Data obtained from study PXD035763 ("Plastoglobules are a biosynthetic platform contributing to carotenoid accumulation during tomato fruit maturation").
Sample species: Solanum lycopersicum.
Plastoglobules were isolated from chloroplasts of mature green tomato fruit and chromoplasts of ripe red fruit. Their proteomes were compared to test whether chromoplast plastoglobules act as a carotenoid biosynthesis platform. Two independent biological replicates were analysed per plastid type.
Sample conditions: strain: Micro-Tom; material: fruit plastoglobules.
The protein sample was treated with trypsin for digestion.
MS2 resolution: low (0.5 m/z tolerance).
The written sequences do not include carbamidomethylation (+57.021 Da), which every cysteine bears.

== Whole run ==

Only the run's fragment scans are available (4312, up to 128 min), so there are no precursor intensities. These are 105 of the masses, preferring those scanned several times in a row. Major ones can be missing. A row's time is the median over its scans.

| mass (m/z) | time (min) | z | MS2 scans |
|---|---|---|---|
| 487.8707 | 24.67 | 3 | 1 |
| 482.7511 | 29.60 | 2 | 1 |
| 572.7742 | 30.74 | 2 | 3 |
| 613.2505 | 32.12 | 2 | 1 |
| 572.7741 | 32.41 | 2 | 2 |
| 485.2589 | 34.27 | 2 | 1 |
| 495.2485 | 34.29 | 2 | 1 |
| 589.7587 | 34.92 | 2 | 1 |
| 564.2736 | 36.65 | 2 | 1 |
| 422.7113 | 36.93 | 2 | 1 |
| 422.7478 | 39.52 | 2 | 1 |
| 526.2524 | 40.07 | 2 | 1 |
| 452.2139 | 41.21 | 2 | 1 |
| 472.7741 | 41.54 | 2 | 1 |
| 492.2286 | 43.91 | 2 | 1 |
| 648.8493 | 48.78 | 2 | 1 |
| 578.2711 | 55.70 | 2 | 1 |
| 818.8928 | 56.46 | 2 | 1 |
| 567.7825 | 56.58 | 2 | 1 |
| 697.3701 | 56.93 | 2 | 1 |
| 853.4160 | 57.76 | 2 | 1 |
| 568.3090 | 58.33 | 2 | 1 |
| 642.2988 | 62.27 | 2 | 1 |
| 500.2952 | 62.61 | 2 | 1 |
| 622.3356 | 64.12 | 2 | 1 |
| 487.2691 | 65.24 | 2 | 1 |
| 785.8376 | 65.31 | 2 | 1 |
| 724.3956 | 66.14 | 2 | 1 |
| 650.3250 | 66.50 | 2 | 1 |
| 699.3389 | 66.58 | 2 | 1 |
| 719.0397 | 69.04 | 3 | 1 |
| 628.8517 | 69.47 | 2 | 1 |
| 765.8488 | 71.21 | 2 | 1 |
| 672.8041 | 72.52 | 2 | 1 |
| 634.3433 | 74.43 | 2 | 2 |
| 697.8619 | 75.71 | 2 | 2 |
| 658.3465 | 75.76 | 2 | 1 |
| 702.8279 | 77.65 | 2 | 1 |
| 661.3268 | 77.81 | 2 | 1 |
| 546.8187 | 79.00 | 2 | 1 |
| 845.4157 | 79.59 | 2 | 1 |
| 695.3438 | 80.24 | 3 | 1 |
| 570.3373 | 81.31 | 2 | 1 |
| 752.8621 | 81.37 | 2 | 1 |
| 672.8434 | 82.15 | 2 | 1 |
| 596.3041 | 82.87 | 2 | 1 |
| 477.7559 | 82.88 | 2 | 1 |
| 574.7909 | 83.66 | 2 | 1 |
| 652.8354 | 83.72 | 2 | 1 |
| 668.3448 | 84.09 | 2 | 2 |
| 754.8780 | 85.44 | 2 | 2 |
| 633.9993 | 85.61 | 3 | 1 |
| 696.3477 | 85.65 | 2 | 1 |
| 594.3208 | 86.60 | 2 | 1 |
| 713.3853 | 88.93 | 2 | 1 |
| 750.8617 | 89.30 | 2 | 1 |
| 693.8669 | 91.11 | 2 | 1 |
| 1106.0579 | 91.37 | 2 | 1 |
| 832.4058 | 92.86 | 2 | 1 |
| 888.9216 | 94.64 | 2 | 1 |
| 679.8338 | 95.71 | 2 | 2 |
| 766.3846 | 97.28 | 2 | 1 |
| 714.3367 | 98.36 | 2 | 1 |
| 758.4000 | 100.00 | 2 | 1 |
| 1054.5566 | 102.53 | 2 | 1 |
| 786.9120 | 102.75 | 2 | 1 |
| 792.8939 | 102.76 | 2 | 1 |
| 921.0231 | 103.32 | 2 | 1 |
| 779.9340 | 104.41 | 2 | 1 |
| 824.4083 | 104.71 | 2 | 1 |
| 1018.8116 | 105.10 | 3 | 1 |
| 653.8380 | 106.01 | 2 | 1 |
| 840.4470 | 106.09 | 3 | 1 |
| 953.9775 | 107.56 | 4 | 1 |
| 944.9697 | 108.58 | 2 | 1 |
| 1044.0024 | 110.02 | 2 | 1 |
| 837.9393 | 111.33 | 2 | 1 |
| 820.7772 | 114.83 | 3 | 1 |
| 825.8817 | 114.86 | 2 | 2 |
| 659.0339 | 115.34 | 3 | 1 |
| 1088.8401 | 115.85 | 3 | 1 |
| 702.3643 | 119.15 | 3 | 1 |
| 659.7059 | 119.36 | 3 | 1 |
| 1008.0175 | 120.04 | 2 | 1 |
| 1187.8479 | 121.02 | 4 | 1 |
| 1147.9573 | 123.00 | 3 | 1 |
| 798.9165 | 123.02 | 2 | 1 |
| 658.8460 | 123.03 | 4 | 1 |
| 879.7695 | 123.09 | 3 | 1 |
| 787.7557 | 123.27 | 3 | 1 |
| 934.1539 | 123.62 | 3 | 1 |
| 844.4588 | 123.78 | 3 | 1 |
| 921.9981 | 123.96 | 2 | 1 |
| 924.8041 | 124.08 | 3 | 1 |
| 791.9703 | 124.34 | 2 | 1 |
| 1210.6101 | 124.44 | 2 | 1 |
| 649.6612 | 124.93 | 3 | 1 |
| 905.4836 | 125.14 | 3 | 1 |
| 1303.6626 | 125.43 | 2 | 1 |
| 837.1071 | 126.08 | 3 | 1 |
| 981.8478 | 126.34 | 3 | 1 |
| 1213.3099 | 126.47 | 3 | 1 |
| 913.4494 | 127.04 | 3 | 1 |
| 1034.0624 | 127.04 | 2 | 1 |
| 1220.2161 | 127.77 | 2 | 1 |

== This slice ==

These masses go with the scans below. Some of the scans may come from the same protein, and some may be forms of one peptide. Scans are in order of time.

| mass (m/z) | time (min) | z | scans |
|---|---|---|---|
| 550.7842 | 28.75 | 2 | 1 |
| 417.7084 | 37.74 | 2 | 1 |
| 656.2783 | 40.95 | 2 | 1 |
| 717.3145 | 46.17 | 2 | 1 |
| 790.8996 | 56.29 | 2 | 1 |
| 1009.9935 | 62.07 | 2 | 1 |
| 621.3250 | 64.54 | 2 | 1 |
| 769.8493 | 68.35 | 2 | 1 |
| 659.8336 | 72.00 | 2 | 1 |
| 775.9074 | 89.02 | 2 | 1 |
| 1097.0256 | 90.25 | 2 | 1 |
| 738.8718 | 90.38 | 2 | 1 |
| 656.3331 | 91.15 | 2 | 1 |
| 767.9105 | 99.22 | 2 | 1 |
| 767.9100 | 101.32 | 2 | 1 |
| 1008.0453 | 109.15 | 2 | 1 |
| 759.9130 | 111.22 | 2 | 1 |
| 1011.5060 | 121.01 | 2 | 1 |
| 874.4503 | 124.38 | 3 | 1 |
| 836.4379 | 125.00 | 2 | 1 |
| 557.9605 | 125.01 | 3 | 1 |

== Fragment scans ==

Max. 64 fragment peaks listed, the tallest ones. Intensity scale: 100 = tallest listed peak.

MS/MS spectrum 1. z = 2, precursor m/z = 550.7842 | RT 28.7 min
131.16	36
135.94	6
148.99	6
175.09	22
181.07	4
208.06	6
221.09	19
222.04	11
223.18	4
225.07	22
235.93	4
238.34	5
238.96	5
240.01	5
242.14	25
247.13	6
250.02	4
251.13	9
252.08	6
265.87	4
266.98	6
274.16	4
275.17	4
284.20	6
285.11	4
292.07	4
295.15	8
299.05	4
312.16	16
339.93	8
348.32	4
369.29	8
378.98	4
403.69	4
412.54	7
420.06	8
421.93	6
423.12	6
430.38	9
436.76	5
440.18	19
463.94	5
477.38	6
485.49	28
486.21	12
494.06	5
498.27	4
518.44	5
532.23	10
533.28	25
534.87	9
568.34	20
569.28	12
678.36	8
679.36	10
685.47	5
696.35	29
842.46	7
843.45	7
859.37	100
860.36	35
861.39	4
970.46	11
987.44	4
Interpreted peaks:
- y(1) +R, 175.09
- y(2) +H, 312.16
- y(3) +Q, 440.18
- y(4) +Q, 568.34
- y(5) +Q, 696.35
- y(6) +Y, 859.37
- y(6)^2, 430.38
- y(7) +Q, 987.44
- b(2) +LQ, 242.14
- b(4) +YQ, 533.28
- y(2)-NH3, 295.15
- y(5)-H2O, 678.36
- y(5)-NH3, 679.36
- y(6)-NH3, 842.46
- y(7)-NH3, 970.46
- b(2)-NH3, 225.07
- y(6) 13C, 860.36
Proposed peptide: LQYQQQHR
Posterior probability: 0.99
Protein: Cupin type-1 domain-containing protein (LOC101253426, A0A3Q7I7H2)

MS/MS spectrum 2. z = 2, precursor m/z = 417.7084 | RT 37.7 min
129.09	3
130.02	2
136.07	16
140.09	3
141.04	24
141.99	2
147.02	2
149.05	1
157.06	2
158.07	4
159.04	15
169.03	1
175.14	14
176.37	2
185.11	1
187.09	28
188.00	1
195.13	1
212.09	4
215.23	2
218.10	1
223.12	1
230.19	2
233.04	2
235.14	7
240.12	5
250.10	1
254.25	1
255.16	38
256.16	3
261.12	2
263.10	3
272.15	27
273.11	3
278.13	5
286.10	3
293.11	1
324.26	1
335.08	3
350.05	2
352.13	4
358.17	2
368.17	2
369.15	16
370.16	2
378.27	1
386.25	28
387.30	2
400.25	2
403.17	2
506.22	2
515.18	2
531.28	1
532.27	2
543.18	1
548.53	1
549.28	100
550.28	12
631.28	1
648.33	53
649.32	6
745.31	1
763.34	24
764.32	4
Interpreted peaks:
- y(1) +R, 175.14
- y(2) +P, 272.15
- y(3) +N, 386.25
- y(4) +Y, 549.28
- y(5) +V, 648.33
- y(6) +D, 763.34
- b(2) +AD, 187.09
- b(3) +V, 286.10
- y(1)-NH3, 158.07
- y(2)-NH3, 255.16
- y(3)-H2O, 368.17
- y(3)-NH3, 369.15
- y(4)-NH3, 532.27
- a(2), 159.04
- imm Y, 136.07
- y(3)-NH3 13C, 370.16
- y(3) 13C, 387.30
- y(4) 13C, 550.28
- y(5) 13C, 649.32
- y(6) 13C, 764.32
Proposed peptide: ADVYNPR
Posterior probability: 0.99
Protein: Cupin type-1 domain-containing protein (LOC101253426, A0A3Q7I7H2)

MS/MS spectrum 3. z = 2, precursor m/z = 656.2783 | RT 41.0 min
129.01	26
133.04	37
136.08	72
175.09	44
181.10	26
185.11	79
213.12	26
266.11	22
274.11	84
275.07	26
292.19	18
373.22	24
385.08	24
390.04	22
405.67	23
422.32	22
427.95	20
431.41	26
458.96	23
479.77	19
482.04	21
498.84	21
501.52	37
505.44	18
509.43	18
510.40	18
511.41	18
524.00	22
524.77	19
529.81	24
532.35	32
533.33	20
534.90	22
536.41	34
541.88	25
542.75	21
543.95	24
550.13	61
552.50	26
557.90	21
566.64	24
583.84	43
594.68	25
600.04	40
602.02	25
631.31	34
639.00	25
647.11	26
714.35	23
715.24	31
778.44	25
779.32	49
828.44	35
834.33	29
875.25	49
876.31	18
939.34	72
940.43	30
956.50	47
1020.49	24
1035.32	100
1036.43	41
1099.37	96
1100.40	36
Interpreted peaks:
- y(1) +R, 175.09
- y(2) +V, 274.11
- y(4) +M(+15.99)D, 536.41
- y(6) +DQ, 779.32
- y(7) +C, 939.34
- y(8) +C, 1099.37
- y(8)^2, 550.13
- y(9)^2 +V, 600.04
- b(2) +LV, 213.12
- b(3) +C, 373.22
- a(2), 185.11
- y(7) 13C, 940.43
- y(8) 13C, 1100.40
Proposed peptide: LVCCDQM(+15.99)DVR
Posterior probability: 0.99
Protein: SEC7 domain-containing protein (LOC101256162, A0A3Q7J639)

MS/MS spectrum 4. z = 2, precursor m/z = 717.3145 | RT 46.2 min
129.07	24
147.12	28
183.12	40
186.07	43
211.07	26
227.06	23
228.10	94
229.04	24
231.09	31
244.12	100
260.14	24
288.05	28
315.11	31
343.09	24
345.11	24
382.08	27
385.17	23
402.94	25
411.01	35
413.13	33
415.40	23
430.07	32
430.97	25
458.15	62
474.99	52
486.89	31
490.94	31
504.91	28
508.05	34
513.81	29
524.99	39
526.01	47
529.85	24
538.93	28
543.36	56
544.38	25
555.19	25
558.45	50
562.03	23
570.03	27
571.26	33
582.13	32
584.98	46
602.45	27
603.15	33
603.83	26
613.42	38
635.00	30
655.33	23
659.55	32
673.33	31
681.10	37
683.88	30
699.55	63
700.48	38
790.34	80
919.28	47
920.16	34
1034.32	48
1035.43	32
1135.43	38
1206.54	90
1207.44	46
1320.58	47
Interpreted peaks:
- y(1) +K, 147.12
- y(2) +P, 244.12
- y(3) +A, 315.11
- y(4) +C, 474.99
- y(7) +AED, 790.34
- y(8) +E, 919.28
- y(9) +D, 1034.32
- y(10) +T, 1135.43
- y(11) +A, 1206.54
- y(11)^2, 603.83
- y(12) +N, 1320.58
- b(2) +IN, 228.10
- y(1)-H2O, 129.07
- y(2)-NH3, 227.06
- b(2)-NH3, 211.07
- b(4)-H2O, 382.08
- y(8) 13C, 920.16
- y(9) 13C, 1035.43
- y(11) 13C, 1207.44
Proposed peptide: INATDEAEDCAPK
Posterior probability: 0.99
Protein: SEC7 domain-containing protein (LOC101256162, A0A3Q7J639)

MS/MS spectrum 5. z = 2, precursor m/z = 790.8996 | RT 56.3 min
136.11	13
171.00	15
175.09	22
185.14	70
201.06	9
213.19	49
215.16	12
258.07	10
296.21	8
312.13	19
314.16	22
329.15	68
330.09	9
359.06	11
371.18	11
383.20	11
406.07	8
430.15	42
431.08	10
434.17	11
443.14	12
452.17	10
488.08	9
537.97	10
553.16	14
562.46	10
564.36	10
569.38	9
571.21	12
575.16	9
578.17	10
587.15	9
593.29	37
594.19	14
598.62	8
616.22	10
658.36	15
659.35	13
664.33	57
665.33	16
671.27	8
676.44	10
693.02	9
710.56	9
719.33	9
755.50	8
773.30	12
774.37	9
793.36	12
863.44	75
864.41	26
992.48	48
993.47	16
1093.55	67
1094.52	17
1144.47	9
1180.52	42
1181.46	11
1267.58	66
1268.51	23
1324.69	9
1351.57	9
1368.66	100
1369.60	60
Interpreted peaks:
- y(1) +R, 175.09
- y(3) +PG, 329.15
- y(4) +T, 430.15
- y(5) +Y, 593.29
- y(6) +A, 664.33
- y(8) +AQ, 863.44
- y(9) +E, 992.48
- y(10) +T, 1093.55
- y(11) +S, 1180.52
- y(12) +S, 1267.58
- y(13) +T, 1368.66
- b(2) +VI, 213.19
- b(3) +T, 314.16
- y(2)-NH3, 215.16
- y(3)-NH3, 312.13
- y(13)-NH3, 1351.57
- b(3)-H2O, 296.21
- b(4)-H2O, 383.20
- b(6)-H2O, 571.21
- a(2), 185.14
- imm Y, 136.11
- y(4) 13C, 431.08
- y(5) 13C, 594.19
- y(6) 13C, 665.33
- y(8) 13C, 864.41
- y(9) 13C, 993.47
- y(10) 13C, 1094.52
- y(11) 13C, 1181.46
- y(12) 13C, 1268.51
- y(13) 13C, 1369.60
Proposed peptide: VITSSTEAQAYTPGR
Posterior probability: 0.99
Protein: pectinesterase (A0A3Q7GM93)

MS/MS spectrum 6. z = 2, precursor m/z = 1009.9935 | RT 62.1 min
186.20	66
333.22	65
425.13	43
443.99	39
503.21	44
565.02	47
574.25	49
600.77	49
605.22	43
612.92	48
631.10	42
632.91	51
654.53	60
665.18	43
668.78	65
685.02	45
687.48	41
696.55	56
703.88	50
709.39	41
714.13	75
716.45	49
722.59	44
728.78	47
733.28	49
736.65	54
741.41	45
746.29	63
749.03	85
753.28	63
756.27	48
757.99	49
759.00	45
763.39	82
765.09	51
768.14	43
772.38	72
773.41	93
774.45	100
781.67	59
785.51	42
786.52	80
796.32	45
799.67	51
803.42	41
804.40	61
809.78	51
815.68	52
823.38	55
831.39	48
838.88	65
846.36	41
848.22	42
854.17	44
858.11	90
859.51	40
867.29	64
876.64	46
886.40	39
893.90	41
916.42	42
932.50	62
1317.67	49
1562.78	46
Interpreted peaks:
- y(3) +GEK, 333.22
- y(5) +AV, 503.21
- y(6) +A, 574.25
- y(8) +TV, 774.45
- y(10) +SA, 932.50
- y(13) +TFH, 1317.67
- y(16) +GST, 1562.78
- b(8), 803.42
- a(2), 186.20
Proposed peptide: NVQDGSTTFHSATVAAVGEK
Posterior probability: 0.99
Protein: pectinesterase (A0A3Q7GM93)

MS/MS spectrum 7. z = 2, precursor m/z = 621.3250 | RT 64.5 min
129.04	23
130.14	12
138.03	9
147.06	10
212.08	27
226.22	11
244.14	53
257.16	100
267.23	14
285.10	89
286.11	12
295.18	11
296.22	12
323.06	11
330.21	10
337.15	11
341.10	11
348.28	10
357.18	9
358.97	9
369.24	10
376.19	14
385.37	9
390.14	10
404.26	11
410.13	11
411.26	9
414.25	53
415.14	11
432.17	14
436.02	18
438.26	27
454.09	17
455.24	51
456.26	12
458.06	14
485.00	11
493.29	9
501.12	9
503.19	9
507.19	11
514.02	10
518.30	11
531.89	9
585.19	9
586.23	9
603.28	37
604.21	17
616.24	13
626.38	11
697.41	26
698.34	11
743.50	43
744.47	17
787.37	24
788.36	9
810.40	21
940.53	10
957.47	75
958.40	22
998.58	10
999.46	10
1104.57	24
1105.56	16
Interpreted peaks:
- y(1) +K, 147.06
- y(2) +P, 244.14
- y(4) +PN, 455.24
- y(6) +GN, 626.38
- y(7) +A, 697.41
- y(8) +L, 810.40
- y(9) +F, 957.47
- y(10) +F, 1104.57
- b(2) +HF, 285.10
- b(3) +F, 432.17
- b(5) +LA, 616.24
- b(7) +GN, 787.37
- b(9) +PN, 998.58
- y(1)-H2O, 129.04
- y(2)-H2O, 226.22
- y(4)-NH3, 438.26
- b(3)-H2O, 414.25
- a(2), 257.16
- a(3), 404.26
- b(3)-H2O 13C, 415.14
- y(4) 13C, 456.26
- y(7) 13C, 698.34
- b(7) 13C, 788.36
- y(9) 13C, 958.40
- y(10) 13C, 1105.56
Proposed peptide: HFFLAGNPNPK
Posterior probability: 0.99
Protein: Cupin type-1 domain-containing protein (LOC101253426, A0A3Q7I7H2)

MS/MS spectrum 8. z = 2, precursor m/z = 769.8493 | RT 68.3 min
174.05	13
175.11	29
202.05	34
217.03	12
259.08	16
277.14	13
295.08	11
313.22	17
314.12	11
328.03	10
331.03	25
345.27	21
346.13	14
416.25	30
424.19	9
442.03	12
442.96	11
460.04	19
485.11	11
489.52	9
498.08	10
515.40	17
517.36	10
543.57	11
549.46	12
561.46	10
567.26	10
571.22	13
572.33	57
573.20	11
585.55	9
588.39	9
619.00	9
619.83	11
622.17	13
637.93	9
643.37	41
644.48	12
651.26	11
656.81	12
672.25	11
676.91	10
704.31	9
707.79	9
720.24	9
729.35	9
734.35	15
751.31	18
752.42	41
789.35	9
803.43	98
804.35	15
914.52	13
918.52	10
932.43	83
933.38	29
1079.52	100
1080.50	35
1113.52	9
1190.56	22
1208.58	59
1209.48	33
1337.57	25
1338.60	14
Interpreted peaks:
- y(1) +R, 175.11
- y(3) +AV, 345.27
- y(4) +A, 416.25
- y(5) +V, 515.40
- y(6) +G, 572.33
- y(7) +A, 643.37
- y(8) +C, 803.43
- y(9) +E, 932.43
- y(10) +F, 1079.52
- y(11) +E, 1208.58
- y(12) +E, 1337.57
- b(2) +NS, 202.05
- b(3) +E, 331.03
- b(4) +E, 460.04
- y(11)-H2O, 1190.56
- a(2), 174.05
- y(6) 13C, 573.20
- y(7) 13C, 644.48
- y(8) 13C, 804.35
- y(9) 13C, 933.38
- y(10) 13C, 1080.50
- y(11) 13C, 1209.48
- y(12) 13C, 1338.60
Proposed peptide: NSEEFECAGVAAVR
Posterior probability: 0.99
Protein: Cupin type-1 domain-containing protein (LOC101253426, A0A3Q7I7H2)

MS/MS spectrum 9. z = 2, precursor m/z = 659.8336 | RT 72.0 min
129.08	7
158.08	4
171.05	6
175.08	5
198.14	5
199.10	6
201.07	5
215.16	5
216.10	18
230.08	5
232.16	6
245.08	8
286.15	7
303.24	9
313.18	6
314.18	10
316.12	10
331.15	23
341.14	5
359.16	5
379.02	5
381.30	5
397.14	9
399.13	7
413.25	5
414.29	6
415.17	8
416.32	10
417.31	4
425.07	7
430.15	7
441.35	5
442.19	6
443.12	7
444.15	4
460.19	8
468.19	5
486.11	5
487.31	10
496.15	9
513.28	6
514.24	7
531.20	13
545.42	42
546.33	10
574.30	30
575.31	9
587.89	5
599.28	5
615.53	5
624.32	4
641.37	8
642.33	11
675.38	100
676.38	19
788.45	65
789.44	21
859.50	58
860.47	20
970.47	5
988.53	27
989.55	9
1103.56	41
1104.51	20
Interpreted peaks:
- y(1) +R, 175.08
- y(2) +G, 232.16
- y(3) +A, 303.24
- y(4) +L, 416.32
- y(5) +A, 487.31
- y(6) +S, 574.30
- y(7) +T, 675.38
- y(8) +I, 788.45
- y(9) +A, 859.50
- y(10) +E, 988.53
- y(11) +D, 1103.56
- b(2) +TN, 216.10
- b(3) +D, 331.15
- b(4) +E, 460.19
- b(5) +A, 531.20
- y(1)-NH3, 158.08
- y(2)-NH3, 215.16
- y(3)-NH3, 286.15
- y(10)-H2O, 970.47
- b(2)-H2O, 198.14
- b(2)-NH3, 199.10
- b(3)-H2O, 313.18
- b(3)-NH3, 314.18
- b(4)-H2O, 442.19
- b(4)-NH3, 443.12
- b(5)-H2O, 513.28
- b(5)-NH3, 514.24
- y(4) 13C, 417.31
- y(6) 13C, 575.31
- y(7) 13C, 676.38
- y(8) 13C, 789.44
- y(9) 13C, 860.47
- y(10) 13C, 989.55
- y(11) 13C, 1104.51
Proposed peptide: TNDEAITSALAGR
Posterior probability: 0.99
Protein: Cupin type-1 domain-containing protein (LOC101253426, A0A3Q7I7H2)

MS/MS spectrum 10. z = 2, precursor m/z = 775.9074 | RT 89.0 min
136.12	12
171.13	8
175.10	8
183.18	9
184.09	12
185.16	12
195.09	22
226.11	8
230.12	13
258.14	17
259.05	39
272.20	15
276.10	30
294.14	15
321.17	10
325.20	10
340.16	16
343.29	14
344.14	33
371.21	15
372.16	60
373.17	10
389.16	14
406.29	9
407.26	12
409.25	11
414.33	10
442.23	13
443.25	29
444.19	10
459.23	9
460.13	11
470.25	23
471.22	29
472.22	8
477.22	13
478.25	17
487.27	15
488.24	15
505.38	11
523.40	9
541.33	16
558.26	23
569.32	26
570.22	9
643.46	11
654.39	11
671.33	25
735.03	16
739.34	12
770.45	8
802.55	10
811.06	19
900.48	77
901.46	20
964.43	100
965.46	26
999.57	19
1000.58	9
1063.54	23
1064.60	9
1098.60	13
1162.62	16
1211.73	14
Interpreted peaks:
- y(2) +M(+15.99)K, 294.14
- y(3) +I, 407.26
- y(4) +A, 478.25
- y(6) +NF, 739.34
- y(8) +PQ, 964.43
- y(9) +V, 1063.54
- y(10) +V, 1162.62
- b(2) +QM(+15.99), 276.10
- b(3) +I, 389.16
- b(4) +V, 488.24
- b(2)-H2O, 258.14
- b(2)-NH3, 259.05
- b(3)-H2O, 371.21
- b(3)-NH3, 372.16
- b(4)-H2O, 470.25
- b(4)-NH3, 471.22
- b(5)-H2O, 569.32
- b(3)-NH3 13C, 373.17
- b(4)-NH3 13C, 472.22
- y(8) 13C, 965.46
- y(9) 13C, 1064.60
Proposed peptide: QM(+15.99)IVVPQNFAIM(+15.99)K
Posterior probability: 0.99
Protein: Cupin type-1 domain-containing protein (LOC101253426, A0A3Q7I7H2)

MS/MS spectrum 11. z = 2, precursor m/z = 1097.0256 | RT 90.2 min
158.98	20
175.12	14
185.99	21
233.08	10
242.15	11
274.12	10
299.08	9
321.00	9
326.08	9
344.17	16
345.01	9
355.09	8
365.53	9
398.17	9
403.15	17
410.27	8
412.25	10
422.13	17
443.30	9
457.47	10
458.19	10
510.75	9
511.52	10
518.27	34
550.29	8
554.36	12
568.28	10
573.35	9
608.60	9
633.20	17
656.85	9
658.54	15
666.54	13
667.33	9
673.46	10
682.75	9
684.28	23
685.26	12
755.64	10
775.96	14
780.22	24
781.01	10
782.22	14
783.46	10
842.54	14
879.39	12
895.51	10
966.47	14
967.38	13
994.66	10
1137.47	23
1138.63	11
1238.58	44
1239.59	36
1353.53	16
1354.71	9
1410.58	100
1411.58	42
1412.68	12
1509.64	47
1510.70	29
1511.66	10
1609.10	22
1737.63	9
Interpreted peaks:
- y(1) +R, 175.12
- y(2) +V, 274.12
- y(3) +E, 403.15
- y(4) +D, 518.27
- y(5) +D, 633.20
- y(6) +F, 780.22
- y(7) +V, 879.39
- y(8) +S, 966.47
- y(10) +GN, 1137.47
- y(11) +T, 1238.58
- y(12) +D, 1353.53
- y(13) +G, 1410.58
- y(14) +V, 1509.64
- b(2) +GT, 158.98
- b(4) +GQ, 344.17
- b(7) +IQV, 684.28
- b(4)-H2O, 326.08
- b(6)-NH3, 568.28
- b(7) 13C, 685.26
- y(10) 13C, 1138.63
- y(11) 13C, 1239.59
- y(12) 13C, 1354.71
- y(13) 13C, 1411.58
- y(14) 13C, 1510.70
Proposed peptide: GTGQIQVVGDTGNSVFDDEVR
Posterior probability: 0.99
Protein: Cupin type-1 domain-containing protein (LOC101253426, A0A3Q7I7H2)

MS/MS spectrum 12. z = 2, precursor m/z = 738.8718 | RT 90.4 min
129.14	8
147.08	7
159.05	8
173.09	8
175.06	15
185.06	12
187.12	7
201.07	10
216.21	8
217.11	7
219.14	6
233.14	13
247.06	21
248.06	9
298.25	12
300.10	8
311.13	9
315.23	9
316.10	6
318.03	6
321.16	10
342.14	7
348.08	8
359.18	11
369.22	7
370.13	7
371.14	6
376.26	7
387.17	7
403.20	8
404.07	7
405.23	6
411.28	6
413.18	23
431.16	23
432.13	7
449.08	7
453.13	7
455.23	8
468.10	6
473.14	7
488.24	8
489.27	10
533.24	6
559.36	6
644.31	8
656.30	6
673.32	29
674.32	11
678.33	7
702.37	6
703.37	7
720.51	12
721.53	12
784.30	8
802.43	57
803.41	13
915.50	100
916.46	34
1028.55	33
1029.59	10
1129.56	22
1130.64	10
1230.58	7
Interpreted peaks:
- y(1) +R, 175.06
- y(3) +LA, 359.18
- y(4) +E, 488.24
- y(5) +A, 559.36
- y(6) +N, 673.32
- y(7) +E, 802.43
- y(8) +L, 915.50
- y(9) +I, 1028.55
- y(10) +T, 1129.56
- y(11) +T, 1230.58
- b(2) +MD, 247.06
- b(3) +T, 348.08
- b(4) +T, 449.08
- y(3)-NH3, 342.14
- y(6)-NH3, 656.30
- y(7)-H2O, 784.30
- b(4)-H2O, 431.16
- a(2), 219.14
- y(6) 13C, 674.32
- y(7) 13C, 803.41
- y(8) 13C, 916.46
- y(9) 13C, 1029.59
- y(10) 13C, 1130.64
Proposed peptide: MDTTILENAELAR
Posterior probability: 0.99
Protein: Thioredoxin domain-containing protein (A0A3Q7GIG7)

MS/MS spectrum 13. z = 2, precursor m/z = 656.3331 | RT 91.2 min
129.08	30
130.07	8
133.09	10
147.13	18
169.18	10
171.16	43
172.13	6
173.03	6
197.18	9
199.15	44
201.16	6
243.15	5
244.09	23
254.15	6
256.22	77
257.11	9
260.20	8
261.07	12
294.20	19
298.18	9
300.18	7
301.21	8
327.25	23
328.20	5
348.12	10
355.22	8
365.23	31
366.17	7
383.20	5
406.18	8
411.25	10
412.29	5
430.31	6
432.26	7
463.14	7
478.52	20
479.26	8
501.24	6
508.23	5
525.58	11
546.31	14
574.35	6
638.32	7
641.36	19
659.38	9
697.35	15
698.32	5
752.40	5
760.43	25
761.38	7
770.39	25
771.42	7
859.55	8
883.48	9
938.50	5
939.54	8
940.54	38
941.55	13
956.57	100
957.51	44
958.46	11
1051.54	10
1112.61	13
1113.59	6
Interpreted peaks:
- y(1) +K, 147.13
- y(2) +F, 294.20
- y(3) +A, 365.23
- y(5) +YI, 641.36
- y(6) +E, 770.39
- y(7) +L, 883.48
- y(8) +G, 940.54
- b(2) +AG, 129.08
- b(3) +D, 244.09
- y(3)-NH3, 348.12
- y(6)-H2O, 752.40
- y(9)-NH3, 1051.54
- b(4)-NH3, 355.22
- b(5)-H2O, 411.25
- y(3) 13C, 366.17
- y(6) 13C, 771.42
- y(8) 13C, 941.55
Proposed peptide: AGDQGLEYIAFK
Posterior probability: 0.99
Protein: Cupin type-1 domain-containing protein (LOC101253426, A0A3Q7I7H2)

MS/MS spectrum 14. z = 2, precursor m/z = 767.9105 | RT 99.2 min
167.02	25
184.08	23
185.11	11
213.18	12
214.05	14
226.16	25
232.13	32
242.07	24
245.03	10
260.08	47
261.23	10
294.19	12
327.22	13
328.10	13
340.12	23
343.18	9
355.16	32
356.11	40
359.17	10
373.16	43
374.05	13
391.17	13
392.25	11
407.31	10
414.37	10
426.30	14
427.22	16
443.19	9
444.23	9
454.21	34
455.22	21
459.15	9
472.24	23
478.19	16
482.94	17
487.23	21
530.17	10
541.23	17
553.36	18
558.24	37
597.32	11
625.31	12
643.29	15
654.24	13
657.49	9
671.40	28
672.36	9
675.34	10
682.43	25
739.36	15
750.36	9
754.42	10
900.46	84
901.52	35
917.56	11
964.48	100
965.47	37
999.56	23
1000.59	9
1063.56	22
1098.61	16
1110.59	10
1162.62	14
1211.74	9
Compared with scan 10, the neutral mass is about 15.99 Da lighter. The peaks in common include scan 10's y(2), y(3), y(4), y(6), y(8), y(9) and y(10). Moved by the same mass: that scan's b(2) to 260.08, b(3) to 373.16, b(4) to 472.24.
Interpreted peaks:
- y(2) +M(+15.99)K, 294.19
- y(3) +I, 407.31
- y(4) +A, 478.19
- y(5) +F, 625.31
- y(6) +N, 739.36
- y(8) +PQ, 964.48
- y(8)^2, 482.94
- y(9) +V, 1063.56
- y(10) +V, 1162.62
- b(2) +QM, 260.08
- b(3) +I, 373.16
- b(4) +V, 472.24
- b(2)-H2O, 242.07
- b(3)-H2O, 355.16
- b(3)-NH3, 356.11
- b(4)-H2O, 454.21
- b(5)-H2O, 553.36
- b(10)-H2O, 1110.59
- a(2), 232.13
- a(4), 444.23
- b(3) 13C, 374.05
- y(8) 13C, 965.47
Proposed peptide: QMIVVPQNFAIM(+15.99)K
Posterior probability: 0.99
Protein: Cupin type-1 domain-containing protein (LOC101253426, A0A3Q7I7H2)

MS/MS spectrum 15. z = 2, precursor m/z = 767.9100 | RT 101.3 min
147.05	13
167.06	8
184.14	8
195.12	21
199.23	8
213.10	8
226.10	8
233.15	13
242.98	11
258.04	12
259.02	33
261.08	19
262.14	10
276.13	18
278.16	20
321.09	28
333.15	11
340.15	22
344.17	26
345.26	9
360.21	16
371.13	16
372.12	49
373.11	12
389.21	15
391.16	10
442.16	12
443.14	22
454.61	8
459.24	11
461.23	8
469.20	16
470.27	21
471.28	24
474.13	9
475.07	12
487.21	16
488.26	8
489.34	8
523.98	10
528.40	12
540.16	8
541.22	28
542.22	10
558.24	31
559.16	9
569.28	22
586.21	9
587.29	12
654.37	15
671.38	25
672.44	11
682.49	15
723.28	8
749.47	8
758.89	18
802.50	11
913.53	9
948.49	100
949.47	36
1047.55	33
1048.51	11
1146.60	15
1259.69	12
Compared with scan 10, this peptide measures about 15.99 Da lighter. Shared peaks include that scan's b(2), b(3) and b(4). Shifted by that mass: that scan's y(2) to 278.16, y(3) to 391.16, y(6) to 723.28, y(8) to 948.49, y(9) to 1047.55.
Interpreted peaks:
- y(1) +K, 147.05
- y(2) +M, 278.16
- y(3) +I, 391.16
- y(6) +NFA, 723.28
- y(8) +PQ, 948.49
- y(9) +V, 1047.55
- y(10) +V, 1146.60
- y(11) +I, 1259.69
- b(2) +QM(+15.99), 276.13
- b(3) +I, 389.21
- b(4) +V, 488.26
- b(5) +V, 587.29
- y(2)-NH3, 261.08
- b(2)-H2O, 258.04
- b(2)-NH3, 259.02
- b(3)-H2O, 371.13
- b(3)-NH3, 372.12
- b(4)-H2O, 470.27
- b(4)-NH3, 471.28
- b(5)-H2O, 569.28
- prec-H2O^2, 758.89
- b(3)-NH3 13C, 373.11
- y(8) 13C, 949.47
- y(9) 13C, 1048.51
Proposed peptide: QM(+15.99)IVVPQNFAIMK
Posterior probability: 0.99
Protein: Cupin type-1 domain-containing protein (LOC101253426, A0A3Q7I7H2)

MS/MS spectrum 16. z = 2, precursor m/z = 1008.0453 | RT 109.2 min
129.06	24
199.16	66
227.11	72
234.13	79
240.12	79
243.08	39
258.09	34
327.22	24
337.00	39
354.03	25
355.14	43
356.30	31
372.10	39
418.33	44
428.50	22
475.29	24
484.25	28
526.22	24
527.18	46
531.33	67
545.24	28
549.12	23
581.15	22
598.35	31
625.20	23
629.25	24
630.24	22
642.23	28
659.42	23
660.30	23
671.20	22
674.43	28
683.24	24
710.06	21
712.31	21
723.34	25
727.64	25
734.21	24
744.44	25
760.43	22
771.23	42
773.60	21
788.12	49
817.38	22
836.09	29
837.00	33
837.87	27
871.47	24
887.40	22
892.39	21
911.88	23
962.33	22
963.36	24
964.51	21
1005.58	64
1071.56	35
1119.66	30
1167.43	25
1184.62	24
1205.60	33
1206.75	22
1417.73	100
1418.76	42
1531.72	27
Interpreted peaks:
- y(2) +SK, 234.13
- y(4) +AI, 418.33
- y(5) +I, 531.33
- y(7) +NV, 744.44
- y(9) +NF, 1005.58
- y(11) +SI, 1205.60
- y(13) +PD, 1417.73
- y(14) +N, 1531.72
- b(2) +II, 227.11
- b(4) +EQ, 484.25
- b(5) +N, 598.35
- y(1)-H2O, 129.06
- b(5)-NH3, 581.15
- a(2), 199.16
- y(11) 13C, 1206.75
- y(13) 13C, 1418.76
Proposed peptide: IIEQNPDSINFNVIAISK
Posterior probability: 0.99
Protein: Ubiquitin carboxyl-terminal hydrolase (LOC101249374, A0A3Q7HQP8)

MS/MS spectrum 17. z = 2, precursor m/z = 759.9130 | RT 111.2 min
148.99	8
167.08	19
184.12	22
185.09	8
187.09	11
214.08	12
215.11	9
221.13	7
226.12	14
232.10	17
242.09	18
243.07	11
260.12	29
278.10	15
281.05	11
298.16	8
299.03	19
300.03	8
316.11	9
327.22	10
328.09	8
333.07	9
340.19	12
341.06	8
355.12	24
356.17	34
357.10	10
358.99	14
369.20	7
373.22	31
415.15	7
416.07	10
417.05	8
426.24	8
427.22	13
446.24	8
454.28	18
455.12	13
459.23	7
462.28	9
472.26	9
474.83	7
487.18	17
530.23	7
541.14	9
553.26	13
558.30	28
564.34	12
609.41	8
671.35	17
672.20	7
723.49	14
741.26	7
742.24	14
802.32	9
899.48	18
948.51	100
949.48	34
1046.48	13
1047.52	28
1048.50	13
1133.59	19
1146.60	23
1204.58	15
Relative to scan 15, the neutral mass is about 15.99 Da lighter. Recurring here: that scan's y(2), y(6), y(8), y(9) and y(10). Shifted by that mass: scan 15's b(2) to 260.12, b(3) to 373.22, b(4) to 472.26.
Interpreted peaks:
- y(2) +MK, 278.10
- y(4) +AI, 462.28
- y(5) +F, 609.41
- y(6) +N, 723.49
- y(7)^2 +Q, 426.24
- y(8) +P, 948.51
- y(8)^2, 474.83
- y(9) +V, 1047.52
- y(10) +V, 1146.60
- b(2) +QM, 260.12
- b(3) +I, 373.22
- b(4) +V, 472.26
- b(2)-H2O, 242.09
- b(3)-H2O, 355.12
- b(3)-NH3, 356.17
- b(4)-H2O, 454.28
- b(5)-H2O, 553.26
- a(2), 232.10
- b(3)-NH3 13C, 357.10
- y(8) 13C, 949.48
- y(9) 13C, 1048.50
Proposed peptide: QMIVVPQNFAIMK
Posterior probability: 0.99
Protein: Cupin type-1 domain-containing protein (LOC101253426, A0A3Q7I7H2)

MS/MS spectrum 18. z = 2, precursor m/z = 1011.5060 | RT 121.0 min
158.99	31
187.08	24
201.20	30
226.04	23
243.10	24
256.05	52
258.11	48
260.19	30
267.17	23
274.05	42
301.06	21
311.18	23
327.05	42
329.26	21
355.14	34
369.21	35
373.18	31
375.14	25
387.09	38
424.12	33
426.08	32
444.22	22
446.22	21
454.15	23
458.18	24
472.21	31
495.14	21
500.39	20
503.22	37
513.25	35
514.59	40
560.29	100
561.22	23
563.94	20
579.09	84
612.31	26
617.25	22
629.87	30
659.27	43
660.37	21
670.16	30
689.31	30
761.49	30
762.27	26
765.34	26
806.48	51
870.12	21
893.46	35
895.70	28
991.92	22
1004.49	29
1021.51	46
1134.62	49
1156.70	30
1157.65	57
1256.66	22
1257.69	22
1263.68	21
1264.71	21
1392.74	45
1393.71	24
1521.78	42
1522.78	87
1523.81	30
Interpreted peaks:
- y(2) +IK, 260.19
- y(3) +D, 375.14
- y(4) +A, 446.22
- y(5) +G, 503.22
- y(6) +G, 560.29
- y(7) +V, 659.27
- y(8) +F, 806.48
- y(9) +S, 893.46
- y(10) +Q, 1021.51
- y(11) +L, 1134.62
- y(12) +E, 1263.68
- y(13) +E, 1392.74
- b(2) +DA, 187.08
- b(3) +S, 274.05
- b(4) +V, 373.18
- b(5) +A, 444.22
- y(2)-NH3, 243.10
- y(10)-NH3, 1004.49
- b(3)-H2O, 256.05
- b(4)-H2O, 355.14
- b(6)-H2O, 513.25
- b(7)-H2O, 612.31
- a(2), 158.99
- y(6) 13C, 561.22
- y(7) 13C, 660.37
- y(13) 13C, 1393.71
Proposed peptide: DASVASVEELQSFVGGADIK
Posterior probability: 0.99
Protein: SEC7 domain-containing protein (LOC101256162, A0A3Q7J639)

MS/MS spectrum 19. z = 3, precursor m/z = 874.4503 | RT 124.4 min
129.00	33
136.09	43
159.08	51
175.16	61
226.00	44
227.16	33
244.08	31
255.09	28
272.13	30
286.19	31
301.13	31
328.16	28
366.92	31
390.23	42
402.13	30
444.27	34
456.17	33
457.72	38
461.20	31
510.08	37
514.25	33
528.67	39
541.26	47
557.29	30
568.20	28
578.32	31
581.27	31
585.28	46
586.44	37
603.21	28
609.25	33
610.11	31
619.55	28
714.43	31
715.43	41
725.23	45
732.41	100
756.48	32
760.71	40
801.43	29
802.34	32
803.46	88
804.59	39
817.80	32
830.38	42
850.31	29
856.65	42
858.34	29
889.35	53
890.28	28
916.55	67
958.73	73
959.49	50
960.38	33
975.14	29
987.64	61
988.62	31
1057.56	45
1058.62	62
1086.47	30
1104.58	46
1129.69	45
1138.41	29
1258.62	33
Interpreted peaks:
- y(1) +R, 175.16
- y(2) +P, 272.13
- y(4) +AI, 456.17
- y(5) +E, 585.28
- y(6) +F, 732.41
- y(6)^2, 366.92
- y(7) +A, 803.46
- y(8) +I, 916.55
- y(9) +A, 987.64
- y(10) +A, 1058.62
- y(11) +A, 1129.69
- y(12) +E, 1258.62
- b(15)^2, 817.80
- y(2)-NH3, 255.09
- b(3)-H2O, 244.08
- imm Y, 136.09
- imm W, 159.08
- y(7) 13C, 804.59
- y(9) 13C, 988.62
Proposed peptide: SSSVEGIEKWPYEAAAIAFEAIPR
Posterior probability: 0.90
Protein: T-complex protein 1 subunit gamma (LOC101246428, A0A3Q7GLM4)

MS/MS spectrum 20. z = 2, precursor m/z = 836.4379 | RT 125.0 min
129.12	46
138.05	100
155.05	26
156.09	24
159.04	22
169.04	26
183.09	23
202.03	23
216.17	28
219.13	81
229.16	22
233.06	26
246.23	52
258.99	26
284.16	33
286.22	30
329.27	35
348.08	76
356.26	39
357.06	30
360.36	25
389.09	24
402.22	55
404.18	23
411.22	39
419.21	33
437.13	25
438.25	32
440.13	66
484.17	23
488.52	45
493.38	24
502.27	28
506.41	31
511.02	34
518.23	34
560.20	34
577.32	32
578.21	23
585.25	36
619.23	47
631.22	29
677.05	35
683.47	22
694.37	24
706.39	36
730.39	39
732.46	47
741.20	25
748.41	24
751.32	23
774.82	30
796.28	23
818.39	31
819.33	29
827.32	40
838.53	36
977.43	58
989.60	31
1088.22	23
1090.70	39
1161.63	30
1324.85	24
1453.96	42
Interpreted peaks:
- y(2) +KV, 246.23
- y(4) +FL, 506.41
- y(5) +A, 577.32
- y(6) +E, 706.39
- y(9) +TAV, 977.43
- y(10) +L, 1090.70
- y(11) +A, 1161.63
- y(12) +Y, 1324.85
- y(13) +E, 1453.96
- b(2) +AM(+15.99), 219.13
- b(3) +E, 348.08
- b(7), 796.28
- y(2)-NH3, 229.16
- b(2)-NH3, 202.03
- prec-H2O^2, 827.32
Proposed peptide: AM(+15.99)EYALTAVEAFLKV
Posterior probability: 0.99
Protein: Cupin type-1 domain-containing protein (LOC101253426, A0A3Q7I7H2)

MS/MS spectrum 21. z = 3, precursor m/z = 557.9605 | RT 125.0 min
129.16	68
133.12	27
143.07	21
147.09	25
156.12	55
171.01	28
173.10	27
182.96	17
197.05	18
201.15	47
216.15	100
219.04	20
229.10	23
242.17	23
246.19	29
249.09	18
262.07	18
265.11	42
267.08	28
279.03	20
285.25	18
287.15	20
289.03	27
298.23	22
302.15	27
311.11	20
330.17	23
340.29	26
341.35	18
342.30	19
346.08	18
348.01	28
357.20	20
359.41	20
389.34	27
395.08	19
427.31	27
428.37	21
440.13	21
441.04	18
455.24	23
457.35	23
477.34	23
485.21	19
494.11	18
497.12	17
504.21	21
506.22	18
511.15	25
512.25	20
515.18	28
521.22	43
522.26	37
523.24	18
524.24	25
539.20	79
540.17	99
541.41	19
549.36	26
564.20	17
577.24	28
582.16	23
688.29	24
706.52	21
Same neutral mass as scan 20, at another charge and at about the same time. Shared peaks include scan 20's b(2), b(3), y(2), y(4), y(5) and y(6).
Interpreted peaks:
- y(2) +KV, 246.19
- y(4) +FL, 506.22
- y(5) +A, 577.24
- y(6) +E, 706.52
- b(2) +AM(+15.99), 219.04
- b(3) +E, 348.01
- b(4) +Y, 511.15
- b(5) +A, 582.16
- b(5)-H2O, 564.20
- b(10)-H2O^2, 539.20
Proposed peptide: AM(+15.99)EYALTAVEAFLKV
Posterior probability: 0.99
Protein: Cupin type-1 domain-containing protein (LOC101253426, A0A3Q7I7H2)

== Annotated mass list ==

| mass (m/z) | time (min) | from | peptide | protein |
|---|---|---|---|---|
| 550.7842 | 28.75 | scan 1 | LQYQQQHR | Cupin type-1 domain-containing protein (A0A3Q7I7H2) |
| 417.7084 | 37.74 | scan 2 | ADVYNPR | Cupin type-1 domain-containing protein (A0A3Q7I7H2) |
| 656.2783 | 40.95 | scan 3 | LVCCDQM(+15.99)DVR | SEC7 domain-containing protein (A0A3Q7J639) |
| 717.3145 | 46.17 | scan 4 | INATDEAEDCAPK | SEC7 domain-containing protein (A0A3Q7J639) |
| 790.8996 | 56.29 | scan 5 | VITSSTEAQAYTPGR | pectinesterase (A0A3Q7GM93) |
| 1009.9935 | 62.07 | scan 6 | NVQDGSTTFHSATVAAVGEK | pectinesterase (A0A3Q7GM93) |
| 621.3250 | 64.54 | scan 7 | HFFLAGNPNPK | Cupin type-1 domain-containing protein (A0A3Q7I7H2) |
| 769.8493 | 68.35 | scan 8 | NSEEFECAGVAAVR | Cupin type-1 domain-containing protein (A0A3Q7I7H2) |
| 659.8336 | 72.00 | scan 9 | TNDEAITSALAGR | Cupin type-1 domain-containing protein (A0A3Q7I7H2) |
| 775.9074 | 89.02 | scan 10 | QM(+15.99)IVVPQNFAIM(+15.99)K | Cupin type-1 domain-containing protein (A0A3Q7I7H2) |
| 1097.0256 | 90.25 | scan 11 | GTGQIQVVGDTGNSVFDDEVR | Cupin type-1 domain-containing protein (A0A3Q7I7H2) |
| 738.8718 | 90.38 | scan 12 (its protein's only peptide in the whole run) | MDTTILENAELAR | Thioredoxin domain-containing protein (A0A3Q7GIG7) (rests on one peptide) |
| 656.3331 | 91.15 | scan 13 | AGDQGLEYIAFK | Cupin type-1 domain-containing protein (A0A3Q7I7H2) |
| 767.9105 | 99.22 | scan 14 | QMIVVPQNFAIM(+15.99)K | Cupin type-1 domain-containing protein (A0A3Q7I7H2) |
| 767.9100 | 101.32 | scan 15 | QM(+15.99)IVVPQNFAIMK | Cupin type-1 domain-containing protein (A0A3Q7I7H2) |
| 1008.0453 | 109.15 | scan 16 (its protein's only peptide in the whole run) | IIEQNPDSINFNVIAISK | Ubiquitin carboxyl-terminal hydrolase (A0A3Q7HQP8) (rests on one peptide) |
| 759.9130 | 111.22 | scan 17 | QMIVVPQNFAIMK | Cupin type-1 domain-containing protein (A0A3Q7I7H2) |
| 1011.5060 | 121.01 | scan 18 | DASVASVEELQSFVGGADIK | SEC7 domain-containing protein (A0A3Q7J639) |
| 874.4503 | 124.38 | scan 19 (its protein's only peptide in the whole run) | SSSVEGIEKWPYEAAAIAFEAIPR | T-complex protein 1 subunit gamma (A0A3Q7GLM4) (rests on one peptide) |
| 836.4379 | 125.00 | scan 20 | AM(+15.99)EYALTAVEAFLKV | Cupin type-1 domain-containing protein (A0A3Q7I7H2) |
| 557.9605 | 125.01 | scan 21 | AM(+15.99)EYALTAVEAFLKV | Cupin type-1 domain-containing protein (A0A3Q7I7H2) |

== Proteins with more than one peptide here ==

- Scans 1, 2, 7, 8, 9, 10, 11, 13, 14, 15, 17, 20 and 21: 9 peptides of Cupin type-1 domain-containing protein (LOC101253426, A0A3Q7I7H2). These scans cover residues 32-39, 74-87, 207-217, 330-336, 390-410, 413-425, 427-451 and 499-513 of its 513 residues.
- Scans 3, 4 and 18: 3 peptides of SEC7 domain-containing protein (LOC101256162, A0A3Q7J639). These scans cover residues 303-322, 752-764 and 1745-1754 of its 1770 residues.
- Scans 5 and 6: 2 peptides of pectinesterase (A0A3Q7GM93). These scans cover residues 340-359 and 550-564 of its 1127 residues.